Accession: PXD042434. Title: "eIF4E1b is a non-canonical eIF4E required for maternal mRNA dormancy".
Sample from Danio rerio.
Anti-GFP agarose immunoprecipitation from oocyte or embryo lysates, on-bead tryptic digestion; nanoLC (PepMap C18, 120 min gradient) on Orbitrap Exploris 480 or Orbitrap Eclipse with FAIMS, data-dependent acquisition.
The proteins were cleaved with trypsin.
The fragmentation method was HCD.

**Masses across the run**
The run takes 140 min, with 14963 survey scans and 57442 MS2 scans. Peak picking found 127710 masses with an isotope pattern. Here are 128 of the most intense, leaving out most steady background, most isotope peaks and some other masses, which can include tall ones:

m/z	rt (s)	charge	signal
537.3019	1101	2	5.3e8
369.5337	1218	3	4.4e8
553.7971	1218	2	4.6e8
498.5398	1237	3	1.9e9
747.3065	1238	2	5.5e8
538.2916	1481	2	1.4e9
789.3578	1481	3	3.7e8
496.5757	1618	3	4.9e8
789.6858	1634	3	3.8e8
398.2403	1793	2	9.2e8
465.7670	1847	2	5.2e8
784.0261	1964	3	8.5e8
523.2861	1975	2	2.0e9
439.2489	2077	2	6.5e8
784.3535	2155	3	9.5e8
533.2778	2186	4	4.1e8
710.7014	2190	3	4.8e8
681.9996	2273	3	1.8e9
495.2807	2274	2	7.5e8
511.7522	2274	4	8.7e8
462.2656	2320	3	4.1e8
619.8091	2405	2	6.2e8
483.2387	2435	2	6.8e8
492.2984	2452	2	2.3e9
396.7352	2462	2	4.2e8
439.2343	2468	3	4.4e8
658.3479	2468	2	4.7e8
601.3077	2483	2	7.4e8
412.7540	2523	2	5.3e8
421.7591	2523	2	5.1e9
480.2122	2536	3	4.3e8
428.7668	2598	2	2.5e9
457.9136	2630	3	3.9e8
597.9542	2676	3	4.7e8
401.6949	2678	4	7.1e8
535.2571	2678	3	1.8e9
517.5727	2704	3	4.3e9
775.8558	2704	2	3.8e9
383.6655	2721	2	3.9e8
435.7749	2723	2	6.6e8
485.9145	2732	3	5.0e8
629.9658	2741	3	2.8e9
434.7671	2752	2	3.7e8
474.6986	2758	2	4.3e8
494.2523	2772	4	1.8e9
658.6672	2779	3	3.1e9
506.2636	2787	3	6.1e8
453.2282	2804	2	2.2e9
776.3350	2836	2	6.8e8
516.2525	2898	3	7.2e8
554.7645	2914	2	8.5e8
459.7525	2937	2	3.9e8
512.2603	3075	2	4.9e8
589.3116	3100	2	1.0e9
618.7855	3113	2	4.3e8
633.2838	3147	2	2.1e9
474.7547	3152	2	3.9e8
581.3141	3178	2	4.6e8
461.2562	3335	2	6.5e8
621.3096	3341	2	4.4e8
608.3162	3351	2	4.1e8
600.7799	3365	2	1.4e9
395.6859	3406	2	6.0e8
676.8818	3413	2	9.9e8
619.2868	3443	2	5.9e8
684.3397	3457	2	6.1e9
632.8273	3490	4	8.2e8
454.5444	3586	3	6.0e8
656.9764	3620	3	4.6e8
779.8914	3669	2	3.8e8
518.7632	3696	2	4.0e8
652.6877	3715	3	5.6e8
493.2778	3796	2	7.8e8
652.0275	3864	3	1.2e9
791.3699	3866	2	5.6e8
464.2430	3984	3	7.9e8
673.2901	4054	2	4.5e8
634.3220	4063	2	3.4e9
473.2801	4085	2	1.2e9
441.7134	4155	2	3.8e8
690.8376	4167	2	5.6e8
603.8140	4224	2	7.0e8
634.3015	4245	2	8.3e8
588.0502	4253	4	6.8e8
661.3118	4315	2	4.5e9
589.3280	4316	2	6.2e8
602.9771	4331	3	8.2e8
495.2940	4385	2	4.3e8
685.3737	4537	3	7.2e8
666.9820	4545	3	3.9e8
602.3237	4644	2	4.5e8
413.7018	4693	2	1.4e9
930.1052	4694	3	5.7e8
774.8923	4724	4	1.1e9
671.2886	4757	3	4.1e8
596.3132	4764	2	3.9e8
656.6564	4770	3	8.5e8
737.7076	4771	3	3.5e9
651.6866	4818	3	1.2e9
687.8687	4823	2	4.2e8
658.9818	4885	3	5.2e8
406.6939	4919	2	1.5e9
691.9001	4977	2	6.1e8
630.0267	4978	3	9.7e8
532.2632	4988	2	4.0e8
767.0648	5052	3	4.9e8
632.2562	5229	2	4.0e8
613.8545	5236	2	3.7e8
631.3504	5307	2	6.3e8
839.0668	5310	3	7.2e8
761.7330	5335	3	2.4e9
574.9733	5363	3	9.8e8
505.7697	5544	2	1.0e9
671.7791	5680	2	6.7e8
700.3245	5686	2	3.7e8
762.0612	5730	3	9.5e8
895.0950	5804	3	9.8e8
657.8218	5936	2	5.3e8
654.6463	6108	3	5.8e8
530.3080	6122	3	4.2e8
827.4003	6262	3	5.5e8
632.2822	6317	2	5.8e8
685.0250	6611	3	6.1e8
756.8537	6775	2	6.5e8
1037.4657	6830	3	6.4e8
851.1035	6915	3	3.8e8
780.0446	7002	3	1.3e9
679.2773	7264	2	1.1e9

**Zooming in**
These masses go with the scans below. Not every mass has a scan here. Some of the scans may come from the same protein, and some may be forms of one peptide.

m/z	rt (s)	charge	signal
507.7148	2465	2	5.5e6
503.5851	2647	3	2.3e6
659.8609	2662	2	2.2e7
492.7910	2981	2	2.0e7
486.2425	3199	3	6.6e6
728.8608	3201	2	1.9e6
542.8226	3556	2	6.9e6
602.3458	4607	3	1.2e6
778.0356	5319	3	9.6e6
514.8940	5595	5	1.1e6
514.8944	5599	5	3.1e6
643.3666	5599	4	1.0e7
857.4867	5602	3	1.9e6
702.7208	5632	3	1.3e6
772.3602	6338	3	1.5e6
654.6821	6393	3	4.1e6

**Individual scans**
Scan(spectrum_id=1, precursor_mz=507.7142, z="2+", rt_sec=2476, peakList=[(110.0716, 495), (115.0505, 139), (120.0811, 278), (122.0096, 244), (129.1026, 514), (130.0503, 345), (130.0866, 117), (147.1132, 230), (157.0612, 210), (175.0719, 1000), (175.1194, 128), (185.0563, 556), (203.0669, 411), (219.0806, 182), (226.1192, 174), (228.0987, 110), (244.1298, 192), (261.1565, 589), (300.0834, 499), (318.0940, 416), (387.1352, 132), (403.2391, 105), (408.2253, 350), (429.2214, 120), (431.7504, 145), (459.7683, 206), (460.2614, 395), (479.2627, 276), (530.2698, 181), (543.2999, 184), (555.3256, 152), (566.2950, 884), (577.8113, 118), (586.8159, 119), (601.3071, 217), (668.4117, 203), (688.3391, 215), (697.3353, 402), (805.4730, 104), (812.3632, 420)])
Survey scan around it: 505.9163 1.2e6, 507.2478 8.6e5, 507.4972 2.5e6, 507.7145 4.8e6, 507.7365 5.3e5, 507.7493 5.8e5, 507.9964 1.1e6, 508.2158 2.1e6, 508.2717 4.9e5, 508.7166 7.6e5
Peak assignments:
ion	m/z
F immonium	120.0811
y1-H2O	129.1026
y1-NH3	130.0866
y1	147.1132
a2	175.0719
b2-H2O	185.0563
b2	203.0669
internal MS	219.0806
y2-NH3	244.1298
y2	261.1565
b3-H2O	300.0834
b3	318.0940
y3	408.2253
y4	479.2627
y5	566.2950
y6	697.3353
y7	812.3632
Candidate: DSDMSAFNK
Match probability: 99%
Protein: Eukaryotic translation initiation factor 4E transporter isoform X1 (eif4enif1, A0AC58JRD3)

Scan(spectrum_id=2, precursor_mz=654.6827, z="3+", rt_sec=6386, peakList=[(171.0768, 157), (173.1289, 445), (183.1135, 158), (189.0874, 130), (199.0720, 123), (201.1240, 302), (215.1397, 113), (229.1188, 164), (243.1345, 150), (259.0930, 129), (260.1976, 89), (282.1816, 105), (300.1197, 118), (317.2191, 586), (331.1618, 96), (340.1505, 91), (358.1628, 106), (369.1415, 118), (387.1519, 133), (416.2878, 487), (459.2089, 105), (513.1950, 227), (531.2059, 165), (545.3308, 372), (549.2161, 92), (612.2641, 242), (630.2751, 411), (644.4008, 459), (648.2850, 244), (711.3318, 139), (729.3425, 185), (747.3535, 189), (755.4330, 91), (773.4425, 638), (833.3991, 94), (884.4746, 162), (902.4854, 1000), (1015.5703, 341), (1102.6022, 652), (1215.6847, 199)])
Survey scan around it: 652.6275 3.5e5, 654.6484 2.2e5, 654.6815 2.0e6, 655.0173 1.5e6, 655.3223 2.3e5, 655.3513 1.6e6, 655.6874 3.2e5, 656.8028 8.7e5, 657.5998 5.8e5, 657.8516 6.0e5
Peak assignments:
ion	m/z
internal LS-CO	173.1289
internal LS-H2O	183.1135
a2	189.0874
b2-H2O	199.0720
internal LS	201.1240
internal LE-CO	215.1397
internal EV	229.1188
internal LE	243.1345
internal EE	259.0930
y2	260.1976
b3-H2O	300.1197
y3	317.2191
internal SSGV	331.1618
internal EEV-H2O	340.1505
internal EEV	358.1628
b4-H2O	387.1519
y4	416.2878
internal SLEE	459.2089
b6-H2O	531.2059
y5	545.3308
b6	549.2161
b7-H2O	630.2751
y6	644.4008
b7	648.2850
b8-H2O	729.3425
b8	747.3535
y7-H2O	755.4330
y7	773.4425
y8-H2O	884.4746
y8	902.4854
y9	1015.5703
y10	1102.6022
y11	1215.6847
Candidate: ESTSSGVVLSLEEVEVGLK
Match probability: 99%
Protein: Eukaryotic translation initiation factor 4E transporter isoform X1 (eif4enif1, A0AC58JRD3)

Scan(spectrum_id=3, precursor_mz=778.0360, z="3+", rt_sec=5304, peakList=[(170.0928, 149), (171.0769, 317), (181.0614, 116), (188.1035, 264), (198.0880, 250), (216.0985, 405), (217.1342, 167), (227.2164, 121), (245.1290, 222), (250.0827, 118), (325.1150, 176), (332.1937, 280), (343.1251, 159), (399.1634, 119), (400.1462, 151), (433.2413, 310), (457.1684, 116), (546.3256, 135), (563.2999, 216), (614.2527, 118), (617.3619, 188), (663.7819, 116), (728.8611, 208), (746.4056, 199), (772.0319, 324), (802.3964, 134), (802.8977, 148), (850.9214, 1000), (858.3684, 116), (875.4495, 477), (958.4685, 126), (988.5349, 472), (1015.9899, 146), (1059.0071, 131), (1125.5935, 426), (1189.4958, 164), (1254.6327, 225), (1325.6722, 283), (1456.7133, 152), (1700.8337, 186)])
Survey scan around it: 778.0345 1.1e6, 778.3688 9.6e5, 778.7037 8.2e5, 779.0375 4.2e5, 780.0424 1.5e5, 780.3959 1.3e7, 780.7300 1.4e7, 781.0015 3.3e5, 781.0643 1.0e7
Peak assignments:
ion	m/z
a2	188.1035
b2-H2O	198.0880
b2	216.0985
internal PF-CO	217.1342
internal PF	245.1290
y4	332.1937
b4-NH3	343.1251
b5-H2O	399.1634
b5-NH3	400.1462
y5	433.2413
b6-NH3	457.1684
y6	546.3256
y11++	563.2999
b8-H2O	614.2527
y7	617.3619
b14-H2O++	663.7819
y14++	728.8611
y8	746.4056
p-H2O+++	772.0319
y15++	802.3964
y15++ M+1	802.8977
y16++	850.9214
b17++	858.3684
y9	875.4495
y19++	958.4685
y10	988.5349
y22++	1059.0071
y11	1125.5935
b13-H2O	1189.4958
y12	1254.6327
y13	1325.6722
y14	1456.7133
y16	1700.8337
Candidate: QSSGGGGTPFMAEHLEEALTGGAK
Match probability: 99%
Protein: Eukaryotic translation initiation factor 4E transporter isoform X1 (eif4enif1, A0AC58JRD3)

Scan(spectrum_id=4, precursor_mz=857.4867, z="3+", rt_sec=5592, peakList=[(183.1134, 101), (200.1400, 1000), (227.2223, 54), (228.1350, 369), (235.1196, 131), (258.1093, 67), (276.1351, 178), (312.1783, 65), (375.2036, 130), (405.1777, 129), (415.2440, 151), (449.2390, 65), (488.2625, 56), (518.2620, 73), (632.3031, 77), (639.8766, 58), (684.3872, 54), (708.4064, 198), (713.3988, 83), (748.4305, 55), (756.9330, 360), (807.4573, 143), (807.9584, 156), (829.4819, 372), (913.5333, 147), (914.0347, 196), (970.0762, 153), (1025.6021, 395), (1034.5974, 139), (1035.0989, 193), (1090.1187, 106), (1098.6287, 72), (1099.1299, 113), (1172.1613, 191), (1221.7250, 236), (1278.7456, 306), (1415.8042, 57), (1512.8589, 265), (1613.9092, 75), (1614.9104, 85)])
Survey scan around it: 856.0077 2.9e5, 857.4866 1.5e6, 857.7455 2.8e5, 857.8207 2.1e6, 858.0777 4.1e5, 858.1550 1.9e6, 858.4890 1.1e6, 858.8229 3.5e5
Peak assignments:
ion	m/z
a2	200.1400
b2	228.1350
internal PH	235.1196
internal QE	258.1093
internal FQ	276.1351
y2	312.1783
b3	375.2036
internal FQE	405.1777
y7++	415.2440
y3	449.2390
internal PHGPV	488.2625
internal IFQE	518.2620
b5	632.3031
y12++	639.8766
y13++	708.4064
y14++	756.9330
y15++	807.4573
y15++ M+1	807.9584
y7	829.4819
y17++	913.5333
y17++ M+1	914.0347
y18++	970.0762
y9	1025.6021
y19++	1034.5974
y19++ M+1	1035.0989
y20-NH3++	1090.1187
y20++	1098.6287
y20++ M+1	1099.1299
y21++	1172.1613
y11	1221.7250
y12	1278.7456
y13	1415.8042
y14	1512.8589
y15	1613.9092
y15 M+1	1614.9104
Candidate: NIFQELLVTPHGPVPVPGLIHHR
Match probability: 99%
Protein: Eukaryotic translation initiation factor 4E transporter isoform X1 (eif4enif1, A0AC58JRD3)

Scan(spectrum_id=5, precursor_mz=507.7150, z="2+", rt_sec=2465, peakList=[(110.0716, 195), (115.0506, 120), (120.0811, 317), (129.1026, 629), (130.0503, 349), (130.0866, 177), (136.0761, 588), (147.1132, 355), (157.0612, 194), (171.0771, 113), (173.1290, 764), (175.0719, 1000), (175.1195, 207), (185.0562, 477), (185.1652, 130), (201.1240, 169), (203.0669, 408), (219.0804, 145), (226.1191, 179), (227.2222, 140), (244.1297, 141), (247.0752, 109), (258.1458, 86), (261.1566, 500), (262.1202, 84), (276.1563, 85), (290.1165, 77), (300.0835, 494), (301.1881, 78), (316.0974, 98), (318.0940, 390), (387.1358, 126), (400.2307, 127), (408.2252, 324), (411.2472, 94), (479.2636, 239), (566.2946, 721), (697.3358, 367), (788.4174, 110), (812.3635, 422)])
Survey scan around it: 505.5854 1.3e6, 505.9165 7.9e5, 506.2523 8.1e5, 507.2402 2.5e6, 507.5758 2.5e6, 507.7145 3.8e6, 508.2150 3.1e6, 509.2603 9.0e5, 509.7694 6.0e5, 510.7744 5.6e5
The same precursor as scan 1 and at about the same time. Shared peaks include that scan's b3, y1, y2, y3, y4, y5, y6 and y7.
Peak assignments:
ion	m/z
F immonium	120.0811
y1-H2O	129.1026
y1-NH3	130.0866
y1	147.1132
a2	175.0719
b2-H2O	185.0562
b2	203.0669
internal MS	219.0804
y2-NH3	244.1297
internal DM	247.0752
y2	261.1566
internal FN	262.1202
internal MSA	290.1165
b3-H2O	300.0835
b3	318.0940
y3	408.2252
y4	479.2636
y5	566.2946
y6	697.3358
y7	812.3635
Candidate: DSDMSAFNK
Match probability: 99%
Protein: Eukaryotic translation initiation factor 4E transporter isoform X1 (eif4enif1, A0AC58JRD3)

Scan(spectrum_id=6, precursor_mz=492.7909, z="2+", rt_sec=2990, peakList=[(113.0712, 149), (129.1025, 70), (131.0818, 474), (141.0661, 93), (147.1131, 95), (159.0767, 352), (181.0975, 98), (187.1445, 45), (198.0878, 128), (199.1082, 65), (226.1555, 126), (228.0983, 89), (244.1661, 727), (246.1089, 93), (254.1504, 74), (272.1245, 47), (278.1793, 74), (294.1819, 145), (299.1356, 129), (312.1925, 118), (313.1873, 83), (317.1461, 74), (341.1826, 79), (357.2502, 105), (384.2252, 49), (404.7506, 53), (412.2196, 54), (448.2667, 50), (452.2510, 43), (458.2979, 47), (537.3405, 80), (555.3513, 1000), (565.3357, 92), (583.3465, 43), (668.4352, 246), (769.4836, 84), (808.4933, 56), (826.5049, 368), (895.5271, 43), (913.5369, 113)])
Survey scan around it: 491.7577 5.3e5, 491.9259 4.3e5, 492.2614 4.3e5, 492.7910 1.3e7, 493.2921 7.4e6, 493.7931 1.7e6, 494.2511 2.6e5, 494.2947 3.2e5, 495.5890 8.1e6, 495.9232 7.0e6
Peak assignments:
ion	m/z
y1-H2O	129.1025
a2	131.0818
b2-H2O	141.0661
y1	147.1131
b2	159.0767
internal PT-H2O	181.0975
b3-H2O	198.0878
internal PT	199.1082
y2-H2O	226.1555
internal SGT-H2O	228.0983
y2	244.1661
internal SGT	246.1089
y5++	278.1793
internal TLP-H2O	294.1819
b4-H2O	299.1356
internal TLP	312.1925
b4	317.1461
y3	357.2502
y8-H2O++	404.7506
b5-H2O	412.2196
y9-H2O++	448.2667
y4	458.2979
y5-H2O	537.3405
y5	555.3513
y6	668.4352
y7	769.4836
y8-H2O	808.4933
y8	826.5049
y9-H2O	895.5271
y9	913.5369
Candidate: ASGTLPTLPK
Match probability: 99%
Protein: Eukaryotic translation initiation factor 4E transporter isoform X1 (eif4enif1, A0AC58JRD3)

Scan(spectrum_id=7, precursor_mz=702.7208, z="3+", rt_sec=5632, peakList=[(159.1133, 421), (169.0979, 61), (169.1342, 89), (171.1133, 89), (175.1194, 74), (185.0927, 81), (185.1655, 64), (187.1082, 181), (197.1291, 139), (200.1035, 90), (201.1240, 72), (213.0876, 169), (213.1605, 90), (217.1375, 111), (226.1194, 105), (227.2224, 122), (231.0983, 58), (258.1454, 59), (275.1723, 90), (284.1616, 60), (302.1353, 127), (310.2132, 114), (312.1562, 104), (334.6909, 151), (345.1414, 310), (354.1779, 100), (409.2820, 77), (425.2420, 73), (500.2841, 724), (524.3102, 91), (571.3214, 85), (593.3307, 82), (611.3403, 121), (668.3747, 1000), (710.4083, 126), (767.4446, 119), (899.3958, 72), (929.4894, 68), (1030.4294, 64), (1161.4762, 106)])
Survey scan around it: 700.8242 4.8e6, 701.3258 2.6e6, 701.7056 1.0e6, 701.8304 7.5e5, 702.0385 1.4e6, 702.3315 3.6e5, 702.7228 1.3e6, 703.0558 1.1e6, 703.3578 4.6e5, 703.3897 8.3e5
Peak assignments:
ion	m/z
a2	159.1133
b2-H2O	169.0979
internal PV-CO	169.1342
internal DP-CO	185.0927
internal VL-CO	185.1655
b2	187.1082
internal PV	197.1291
internal AQ	200.1035
internal SL	201.1240
internal DP	213.0876
internal VL	213.1605
internal PQ	226.1194
internal TE	231.0983
y2-NH3	258.1454
y2	275.1723
b3	302.1353
internal PVL	310.2132
internal VDP	312.1562
y6++	334.6909
internal PQQ	354.1779
internal PVLV	409.2820
internal DPVL	425.2420
y4	500.2841
y5	571.3214
b6-H2O	593.3307
b6	611.3403
y6	668.3747
b7	710.4083
y7	767.4446
Candidate: SVDPVLVSLTEAQVPAPQQK
Match probability: 90%
Protein: Eukaryotic translation initiation factor 4E transporter isoform X1 (eif4enif1, A0AC58JRD3)

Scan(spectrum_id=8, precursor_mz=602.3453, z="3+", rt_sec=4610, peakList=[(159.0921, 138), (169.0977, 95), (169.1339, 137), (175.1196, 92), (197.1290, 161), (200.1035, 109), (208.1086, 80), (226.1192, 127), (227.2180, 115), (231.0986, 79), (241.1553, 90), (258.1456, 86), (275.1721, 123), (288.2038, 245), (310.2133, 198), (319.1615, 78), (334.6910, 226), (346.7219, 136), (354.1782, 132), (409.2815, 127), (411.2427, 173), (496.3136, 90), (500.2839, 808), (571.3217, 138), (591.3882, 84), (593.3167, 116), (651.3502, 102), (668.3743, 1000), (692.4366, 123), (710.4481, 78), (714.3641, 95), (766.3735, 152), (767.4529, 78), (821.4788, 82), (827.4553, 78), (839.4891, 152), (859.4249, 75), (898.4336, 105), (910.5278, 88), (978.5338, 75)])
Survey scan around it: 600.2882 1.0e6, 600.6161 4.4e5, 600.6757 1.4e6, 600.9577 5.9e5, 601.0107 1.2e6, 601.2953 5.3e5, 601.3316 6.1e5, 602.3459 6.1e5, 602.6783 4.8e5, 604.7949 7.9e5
Relative to scan 7, this peptide measures about 301.13 Da lighter. Shared peaks include that scan's y2, y4, y5, y6 and y6++. Shifted by that mass: that scan's b6 to 310.2133 (b3 here), b7 to 409.2815 (b4 here).
Peak assignments:
ion	m/z
internal PA	169.0977
a2	169.1339
b2	197.1290
internal AQ	200.1035
internal PQ	226.1192
internal TE	231.0986
y2-NH3	258.1456
y2	275.1721
b3	310.2133
y6++	334.6910
internal PQQ	354.1782
b4	409.2815
b5	496.3136
y4	500.2839
y5	571.3217
b6-H2O	591.3882
y6-NH3	651.3502
y6	668.3743
b7-H2O	692.4366
b7	710.4481
b8-H2O	821.4788
b8	839.4891
b9	910.5278
Candidate: PVLVSLTEAQVPAPQQK
Match probability: 99%
Protein: Eukaryotic translation initiation factor 4E transporter isoform X1 (eif4enif1, A0AC58JRD3)

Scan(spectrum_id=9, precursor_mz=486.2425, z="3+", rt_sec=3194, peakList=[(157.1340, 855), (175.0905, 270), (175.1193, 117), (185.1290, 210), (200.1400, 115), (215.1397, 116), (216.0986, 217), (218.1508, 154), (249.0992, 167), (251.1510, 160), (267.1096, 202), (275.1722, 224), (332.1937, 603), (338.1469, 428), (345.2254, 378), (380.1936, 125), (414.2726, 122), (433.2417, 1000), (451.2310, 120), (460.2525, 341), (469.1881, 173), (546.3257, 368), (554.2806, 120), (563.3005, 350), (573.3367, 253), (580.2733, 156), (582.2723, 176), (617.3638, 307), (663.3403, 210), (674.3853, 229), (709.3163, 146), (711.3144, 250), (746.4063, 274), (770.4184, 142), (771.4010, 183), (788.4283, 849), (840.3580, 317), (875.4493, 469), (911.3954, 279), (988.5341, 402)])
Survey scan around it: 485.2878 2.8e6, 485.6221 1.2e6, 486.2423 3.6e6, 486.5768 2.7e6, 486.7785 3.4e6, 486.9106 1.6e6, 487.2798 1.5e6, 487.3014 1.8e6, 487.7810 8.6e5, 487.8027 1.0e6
Compared with scan 3, this peptide measures about 875.38 Da lighter. Recurring here: scan 3's y4, y5, y6, y7, y8, y9, y10 and y11++.
Peak assignments:
ion	m/z
internal AL-CO	157.1340
a2	175.0905
internal AL	185.1290
y2-H2O	200.1400
internal LT	215.1397
internal TGG	216.0986
y2	218.1508
internal EH-H2O	249.0992
internal HL	251.1510
internal EH	267.1096
y3	275.1722
y4	332.1937
internal AEH	338.1469
internal EHL	380.1936
y5	433.2417
internal AEHL	451.2310
b4	469.1881
y6	546.3257
a5	554.2806
y11++	563.3005
b5	582.2723
y7	617.3638
y13++	663.3403
b6	711.3144
y8	746.4063
b7	840.3580
y9	875.4493
b8	911.3954
y10	988.5341
Candidate: MAEHLEEALTGGAK
Match probability: 99%
Protein: Eukaryotic translation initiation factor 4E transporter isoform X1 (eif4enif1, A0AC58JRD3)

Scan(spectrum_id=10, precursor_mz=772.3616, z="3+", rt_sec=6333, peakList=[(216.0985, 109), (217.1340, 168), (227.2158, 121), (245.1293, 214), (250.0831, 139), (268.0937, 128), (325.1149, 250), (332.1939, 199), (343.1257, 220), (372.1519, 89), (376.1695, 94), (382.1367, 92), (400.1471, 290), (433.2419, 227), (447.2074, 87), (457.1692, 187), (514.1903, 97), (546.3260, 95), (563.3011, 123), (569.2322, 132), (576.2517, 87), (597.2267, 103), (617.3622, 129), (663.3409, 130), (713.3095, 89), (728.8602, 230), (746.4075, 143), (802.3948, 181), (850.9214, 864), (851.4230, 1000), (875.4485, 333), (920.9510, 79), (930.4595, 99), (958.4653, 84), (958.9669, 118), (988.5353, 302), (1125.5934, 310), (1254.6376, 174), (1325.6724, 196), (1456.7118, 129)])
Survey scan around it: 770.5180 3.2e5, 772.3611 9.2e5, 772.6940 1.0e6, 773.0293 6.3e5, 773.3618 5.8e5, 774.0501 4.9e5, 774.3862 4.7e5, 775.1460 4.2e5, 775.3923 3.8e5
Relative to scan 3, this peptide measures about 17.02 Da lighter. Recurring here: that scan's y11++, y12, y13, y14, y14++, y15++, y16++ and y19++.
Peak assignments:
ion	m/z
internal GGT	216.0985
internal PF-CO	217.1340
internal PF	245.1293
b3-H2O	268.0937
b4-H2O	325.1149
y4	332.1939
b4	343.1257
a5	372.1519
internal PFM	376.1695
b5-H2O	382.1367
b5	400.1471
y5	433.2419
internal PFMA	447.2074
b6	457.1692
b7	514.1903
y6	546.3260
y11++	563.3011
internal PFMAE	576.2517
b8-H2O	597.2267
y7	617.3622
y13++	663.3409
internal PFMAEH	713.3095
y14++	728.8602
y8	746.4075
y15++	802.3948
y16++	850.9214
y16++ M+1	851.4230
y9	875.4485
y18-H2O++	920.9510
y19++	958.4653
y19++ M+1	958.9669
y10	988.5353
y11	1125.5934
y12	1254.6376
y13	1325.6724
y14	1456.7118
Candidate: [Gln->pyro-Glu]-QSSGGGGTPFMAEHLEEALTGGAK
Match probability: 99%
Protein: Eukaryotic translation initiation factor 4E transporter isoform X1 (eif4enif1, A0AC58JRD3)

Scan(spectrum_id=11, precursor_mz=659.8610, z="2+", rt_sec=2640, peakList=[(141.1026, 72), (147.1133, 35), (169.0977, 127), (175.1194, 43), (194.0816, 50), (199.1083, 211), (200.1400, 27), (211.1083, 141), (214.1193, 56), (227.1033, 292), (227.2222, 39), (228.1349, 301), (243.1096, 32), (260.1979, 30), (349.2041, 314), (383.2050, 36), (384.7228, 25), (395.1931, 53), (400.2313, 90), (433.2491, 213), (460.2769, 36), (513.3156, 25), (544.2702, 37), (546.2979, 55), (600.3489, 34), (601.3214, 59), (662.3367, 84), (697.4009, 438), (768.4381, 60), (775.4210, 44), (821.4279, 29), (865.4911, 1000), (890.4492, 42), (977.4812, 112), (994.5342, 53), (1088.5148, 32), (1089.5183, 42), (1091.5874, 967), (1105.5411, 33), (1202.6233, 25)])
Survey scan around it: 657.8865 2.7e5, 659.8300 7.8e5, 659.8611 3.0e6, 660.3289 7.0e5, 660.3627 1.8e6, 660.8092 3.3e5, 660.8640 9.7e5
Peak assignments:
ion	m/z
internal PA-CO	141.1026
internal PA	169.0977
y1	175.1194
internal PE-CO	199.1083
a2	200.1400
b2-NH3	211.1083
internal PE	227.1033
b2	228.1349
y6++	349.2041
y3-NH3	383.2050
y7++	384.7228
internal PEPA	395.1931
y3	400.2313
y8++	433.2491
y4	513.3156
y10++	546.2979
y5	600.3489
y11-H2O++	601.3214
y6	697.4009
y7	768.4381
y8	865.4911
y9	994.5342
y10	1091.5874
y11-NH3	1202.6233
Candidate: VQPEPAPSLPQR
Match probability: 99%
Protein: Eukaryotic translation initiation factor 4E transporter isoform X1 (eif4enif1, A0AC58JRD3)

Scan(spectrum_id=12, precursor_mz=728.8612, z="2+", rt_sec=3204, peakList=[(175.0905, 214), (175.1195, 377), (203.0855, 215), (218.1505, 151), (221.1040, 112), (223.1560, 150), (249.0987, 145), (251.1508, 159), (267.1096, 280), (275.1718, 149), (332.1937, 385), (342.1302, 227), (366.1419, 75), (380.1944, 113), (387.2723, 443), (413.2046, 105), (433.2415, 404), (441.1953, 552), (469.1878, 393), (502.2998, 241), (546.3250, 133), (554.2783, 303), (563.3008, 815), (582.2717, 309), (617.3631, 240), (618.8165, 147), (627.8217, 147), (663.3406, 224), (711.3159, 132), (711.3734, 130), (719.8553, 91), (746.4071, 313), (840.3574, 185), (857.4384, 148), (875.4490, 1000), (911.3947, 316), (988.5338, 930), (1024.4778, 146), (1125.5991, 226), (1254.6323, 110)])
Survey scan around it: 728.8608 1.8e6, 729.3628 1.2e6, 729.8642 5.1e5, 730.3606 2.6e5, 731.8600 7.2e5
Same neutral mass as scan 9, at another charge and at about the same time. The peaks in common include scan 9's y5, y6, y7, y8, y9, y10, y11++ and y13++.
Peak assignments:
ion	m/z
a2	175.0905
b2	203.0855
y2	218.1505
internal HL-CO	223.1560
internal EH-H2O	249.0987
internal HL	251.1508
internal EH	267.1096
y3	275.1718
y4	332.1937
internal EHL	380.1944
y5	433.2415
a4	441.1953
b4	469.1878
y6	546.3250
a5	554.2783
y11++	563.3008
b5	582.2717
y7	617.3631
y12-H2O++	618.8165
y12++	627.8217
y13++	663.3406
b6	711.3159
p-H2O++	719.8553
y8	746.4071
b7	840.3574
y9-H2O	857.4384
y9	875.4490
b8	911.3947
y10	988.5338
b9	1024.4778
y11	1125.5991
y12	1254.6323
Candidate: MAEHLEEALTGGAK
Match probability: 99%
Protein: Eukaryotic translation initiation factor 4E transporter isoform X1 (eif4enif1, A0AC58JRD3)

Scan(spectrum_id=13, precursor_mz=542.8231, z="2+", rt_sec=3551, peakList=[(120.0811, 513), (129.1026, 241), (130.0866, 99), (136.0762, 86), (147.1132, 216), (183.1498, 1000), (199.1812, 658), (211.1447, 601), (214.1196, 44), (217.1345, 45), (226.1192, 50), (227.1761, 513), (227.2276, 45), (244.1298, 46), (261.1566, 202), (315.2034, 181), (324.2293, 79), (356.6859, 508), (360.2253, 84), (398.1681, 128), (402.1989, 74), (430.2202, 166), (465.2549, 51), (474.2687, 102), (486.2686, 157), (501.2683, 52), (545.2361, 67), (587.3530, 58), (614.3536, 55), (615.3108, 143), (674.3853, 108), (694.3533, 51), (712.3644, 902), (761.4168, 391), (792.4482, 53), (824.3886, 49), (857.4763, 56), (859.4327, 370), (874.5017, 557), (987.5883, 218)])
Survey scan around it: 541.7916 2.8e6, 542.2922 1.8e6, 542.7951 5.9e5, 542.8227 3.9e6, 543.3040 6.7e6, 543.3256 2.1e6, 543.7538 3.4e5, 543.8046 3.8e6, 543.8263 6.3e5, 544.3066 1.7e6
Peak assignments:
ion	m/z
y1-H2O	129.1026
y1-NH3	130.0866
y1	147.1132
a2	183.1498
internal LL-CO	199.1812
b2	211.1447
internal NV	214.1196
internal LL	227.1761
y2-NH3	244.1298
y2	261.1566
b3	324.2293
y3	360.2253
internal SSLN	402.1989
y4	474.2687
y5	587.3530
y6	674.3853
y7	761.4168
y8-NH3	857.4763
y8	874.5017
y9	987.5883
Candidate: PLLSSLNVNK
Match probability: 99%
Protein: Eukaryotic translation initiation factor 4E transporter isoform X1 (eif4enif1, A0AC58JRD3)

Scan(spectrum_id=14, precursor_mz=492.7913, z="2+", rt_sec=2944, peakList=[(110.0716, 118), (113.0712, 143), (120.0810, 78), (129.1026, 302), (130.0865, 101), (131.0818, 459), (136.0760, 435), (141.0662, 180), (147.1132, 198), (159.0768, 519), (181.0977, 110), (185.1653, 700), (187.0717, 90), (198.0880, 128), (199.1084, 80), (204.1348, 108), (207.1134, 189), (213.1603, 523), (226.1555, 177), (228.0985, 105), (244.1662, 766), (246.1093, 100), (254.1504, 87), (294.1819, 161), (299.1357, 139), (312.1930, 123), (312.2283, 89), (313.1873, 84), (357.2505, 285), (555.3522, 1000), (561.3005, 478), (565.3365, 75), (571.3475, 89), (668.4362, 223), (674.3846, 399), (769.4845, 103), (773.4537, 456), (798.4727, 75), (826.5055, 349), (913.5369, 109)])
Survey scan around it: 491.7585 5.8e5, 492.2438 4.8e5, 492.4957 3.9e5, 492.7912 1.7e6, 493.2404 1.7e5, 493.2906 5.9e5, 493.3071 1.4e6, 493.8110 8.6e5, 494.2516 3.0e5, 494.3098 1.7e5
The same precursor as scan 6. Recurring here: that scan's y1, y2, y3, y5, y6, y7, y8 and y9.
Peak assignments:
ion	m/z
y1-H2O	129.1026
y1-NH3	130.0865
a2	131.0818
b2-H2O	141.0662
y1	147.1132
b2	159.0768
internal PT-H2O	181.0977
b3-H2O	198.0880
internal PT	199.1084
y2-H2O	226.1555
internal SGT-H2O	228.0985
y2	244.1662
internal SGT	246.1093
internal TLP-H2O	294.1819
b4-H2O	299.1357
internal TLP	312.1930
y3	357.2505
y5	555.3522
y6	668.4362
y7	769.4845
y8	826.5055
y9	913.5369
Candidate: ASGTLPTLPK
Match probability: 99%
Protein: Eukaryotic translation initiation factor 4E transporter isoform X1 (eif4enif1, A0AC58JRD3)
Probably co-isolated: LVVLGSGGVGK [z=2] - y2 204.1348, b2 213.1603, b3 312.2283, y7 561.3005, y8 674.3846, y9 773.4537

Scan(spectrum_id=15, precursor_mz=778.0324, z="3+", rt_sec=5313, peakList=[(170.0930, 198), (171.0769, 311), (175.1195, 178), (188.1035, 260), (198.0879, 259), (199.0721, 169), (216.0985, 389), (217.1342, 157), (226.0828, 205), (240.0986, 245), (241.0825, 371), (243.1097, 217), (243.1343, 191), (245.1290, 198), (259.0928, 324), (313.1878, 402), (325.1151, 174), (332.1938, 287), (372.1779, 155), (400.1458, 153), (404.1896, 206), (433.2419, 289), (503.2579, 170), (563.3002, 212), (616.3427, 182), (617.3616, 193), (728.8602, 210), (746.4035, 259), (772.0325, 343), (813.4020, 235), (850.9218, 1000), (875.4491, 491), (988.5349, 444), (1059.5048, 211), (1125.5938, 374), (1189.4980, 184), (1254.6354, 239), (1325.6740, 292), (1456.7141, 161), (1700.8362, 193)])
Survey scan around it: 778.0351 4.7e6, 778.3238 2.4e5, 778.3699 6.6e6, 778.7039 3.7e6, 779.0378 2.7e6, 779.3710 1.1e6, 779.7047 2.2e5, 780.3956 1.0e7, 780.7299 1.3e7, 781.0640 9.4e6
Same precursor as scan 3 and at about the same time. Recurring here: that scan's y11, y11++, y12, y13, y14, y14++, y16 and y16++.
Peak assignments:
ion	m/z
a2	188.1035
b2-H2O	198.0879
b2-NH3	199.0721
b2	216.0985
internal PF-CO	217.1342
internal EE-H2O	241.0825
internal LE	243.1343
internal PF	245.1290
internal EE	259.0928
y4	332.1938
internal LEE	372.1779
b5-NH3	400.1458
y5	433.2419
y11++	563.3002
y7	617.3616
y14++	728.8602
y8	746.4035
p-H2O+++	772.0325
y16++	850.9218
y9	875.4491
y10	988.5349
y11	1125.5938
b13-H2O	1189.4980
y12	1254.6354
y13	1325.6740
y14	1456.7141
y16	1700.8362
Candidate: QSSGGGGTPFMAEHLEEALTGGAK
Match probability: 99%
Protein: Eukaryotic translation initiation factor 4E transporter isoform X1 (eif4enif1, A0AC58JRD3)

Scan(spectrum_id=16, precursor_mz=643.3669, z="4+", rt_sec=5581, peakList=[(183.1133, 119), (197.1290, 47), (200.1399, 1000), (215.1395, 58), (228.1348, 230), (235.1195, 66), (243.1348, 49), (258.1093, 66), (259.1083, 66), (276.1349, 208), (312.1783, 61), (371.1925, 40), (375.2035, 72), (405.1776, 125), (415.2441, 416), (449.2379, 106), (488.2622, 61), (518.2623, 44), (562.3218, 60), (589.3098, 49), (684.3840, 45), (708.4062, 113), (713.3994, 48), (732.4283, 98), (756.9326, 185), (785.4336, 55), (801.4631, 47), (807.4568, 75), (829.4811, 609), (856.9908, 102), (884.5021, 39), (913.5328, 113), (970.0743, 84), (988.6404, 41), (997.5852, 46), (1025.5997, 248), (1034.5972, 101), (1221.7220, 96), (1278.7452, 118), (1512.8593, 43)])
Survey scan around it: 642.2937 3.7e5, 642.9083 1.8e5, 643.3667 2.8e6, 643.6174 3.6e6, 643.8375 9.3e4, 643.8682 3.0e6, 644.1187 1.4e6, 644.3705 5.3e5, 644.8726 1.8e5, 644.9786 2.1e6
Same neutral mass as scan 4, in a different charge state and at about the same time. Shared peaks include that scan's y12, y13++, y14, y14++, y15++, y17++, y18++ and y19++.
Peak assignments:
ion	m/z
internal PV	197.1290
a2	200.1399
internal EL-CO	215.1395
b2	228.1348
internal PH	235.1195
internal EL	243.1348
internal QE	258.1093
internal FQ	276.1349
y2	312.1783
internal QEL	371.1925
b3	375.2035
internal FQE	405.1776
y7++	415.2441
y3	449.2379
internal PHGPV	488.2622
internal IFQE	518.2623
y4	562.3218
y13++	708.4062
y6	732.4283
y14++	756.9326
y15++	807.4568
y7	829.4811
y16++	856.9908
y17++	913.5328
y18++	970.0743
y9	1025.5997
y19++	1034.5972
y11	1221.7220
y12	1278.7452
y14	1512.8593
Candidate: NIFQELLVTPHGPVPVPGLIHHR
Match probability: 99%
Protein: Eukaryotic translation initiation factor 4E transporter isoform X1 (eif4enif1, A0AC58JRD3)

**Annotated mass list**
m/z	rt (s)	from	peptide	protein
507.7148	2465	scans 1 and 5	DSDMSAFNK	eif4enif1
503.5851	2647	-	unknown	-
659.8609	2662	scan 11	VQPEPAPSLPQR	eif4enif1
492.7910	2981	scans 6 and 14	ASGTLPTLPK	eif4enif1
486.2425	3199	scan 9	MAEHLEEALTGGAK	eif4enif1
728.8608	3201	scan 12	MAEHLEEALTGGAK	eif4enif1
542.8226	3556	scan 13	PLLSSLNVNK	eif4enif1
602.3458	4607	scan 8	PVLVSLTEAQVPAPQQK	eif4enif1
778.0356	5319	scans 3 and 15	QSSGGGGTPFMAEHLEEALTGGAK	eif4enif1
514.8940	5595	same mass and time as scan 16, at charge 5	NIFQELLVTPHGPVPVPGLIHHR	eif4enif1
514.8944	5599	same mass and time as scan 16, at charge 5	NIFQELLVTPHGPVPVPGLIHHR	eif4enif1
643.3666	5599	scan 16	NIFQELLVTPHGPVPVPGLIHHR	eif4enif1
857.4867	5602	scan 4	NIFQELLVTPHGPVPVPGLIHHR	eif4enif1
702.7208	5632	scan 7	SVDPVLVSLTEAQVPAPQQK	eif4enif1
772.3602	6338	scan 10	[Gln->pyro-Glu]-QSSGGGGTPFMAEHLEEALTGGAK	eif4enif1
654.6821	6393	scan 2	ESTSSGVVLSLEEVEVGLK	eif4enif1

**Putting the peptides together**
- Scans 1, 2, 3, 4, 5, 6, 7, 8, 9, 10, 11, 12, 13, 14, 15 and 16: 10 peptides of Eukaryotic translation initiation factor 4E transporter isoform X1 (eif4enif1, A0AC58JRD3). These scans cover residues 395-404, 409-427, 431-466, 473-481, 488-497 and 507-549 of its 944 residues.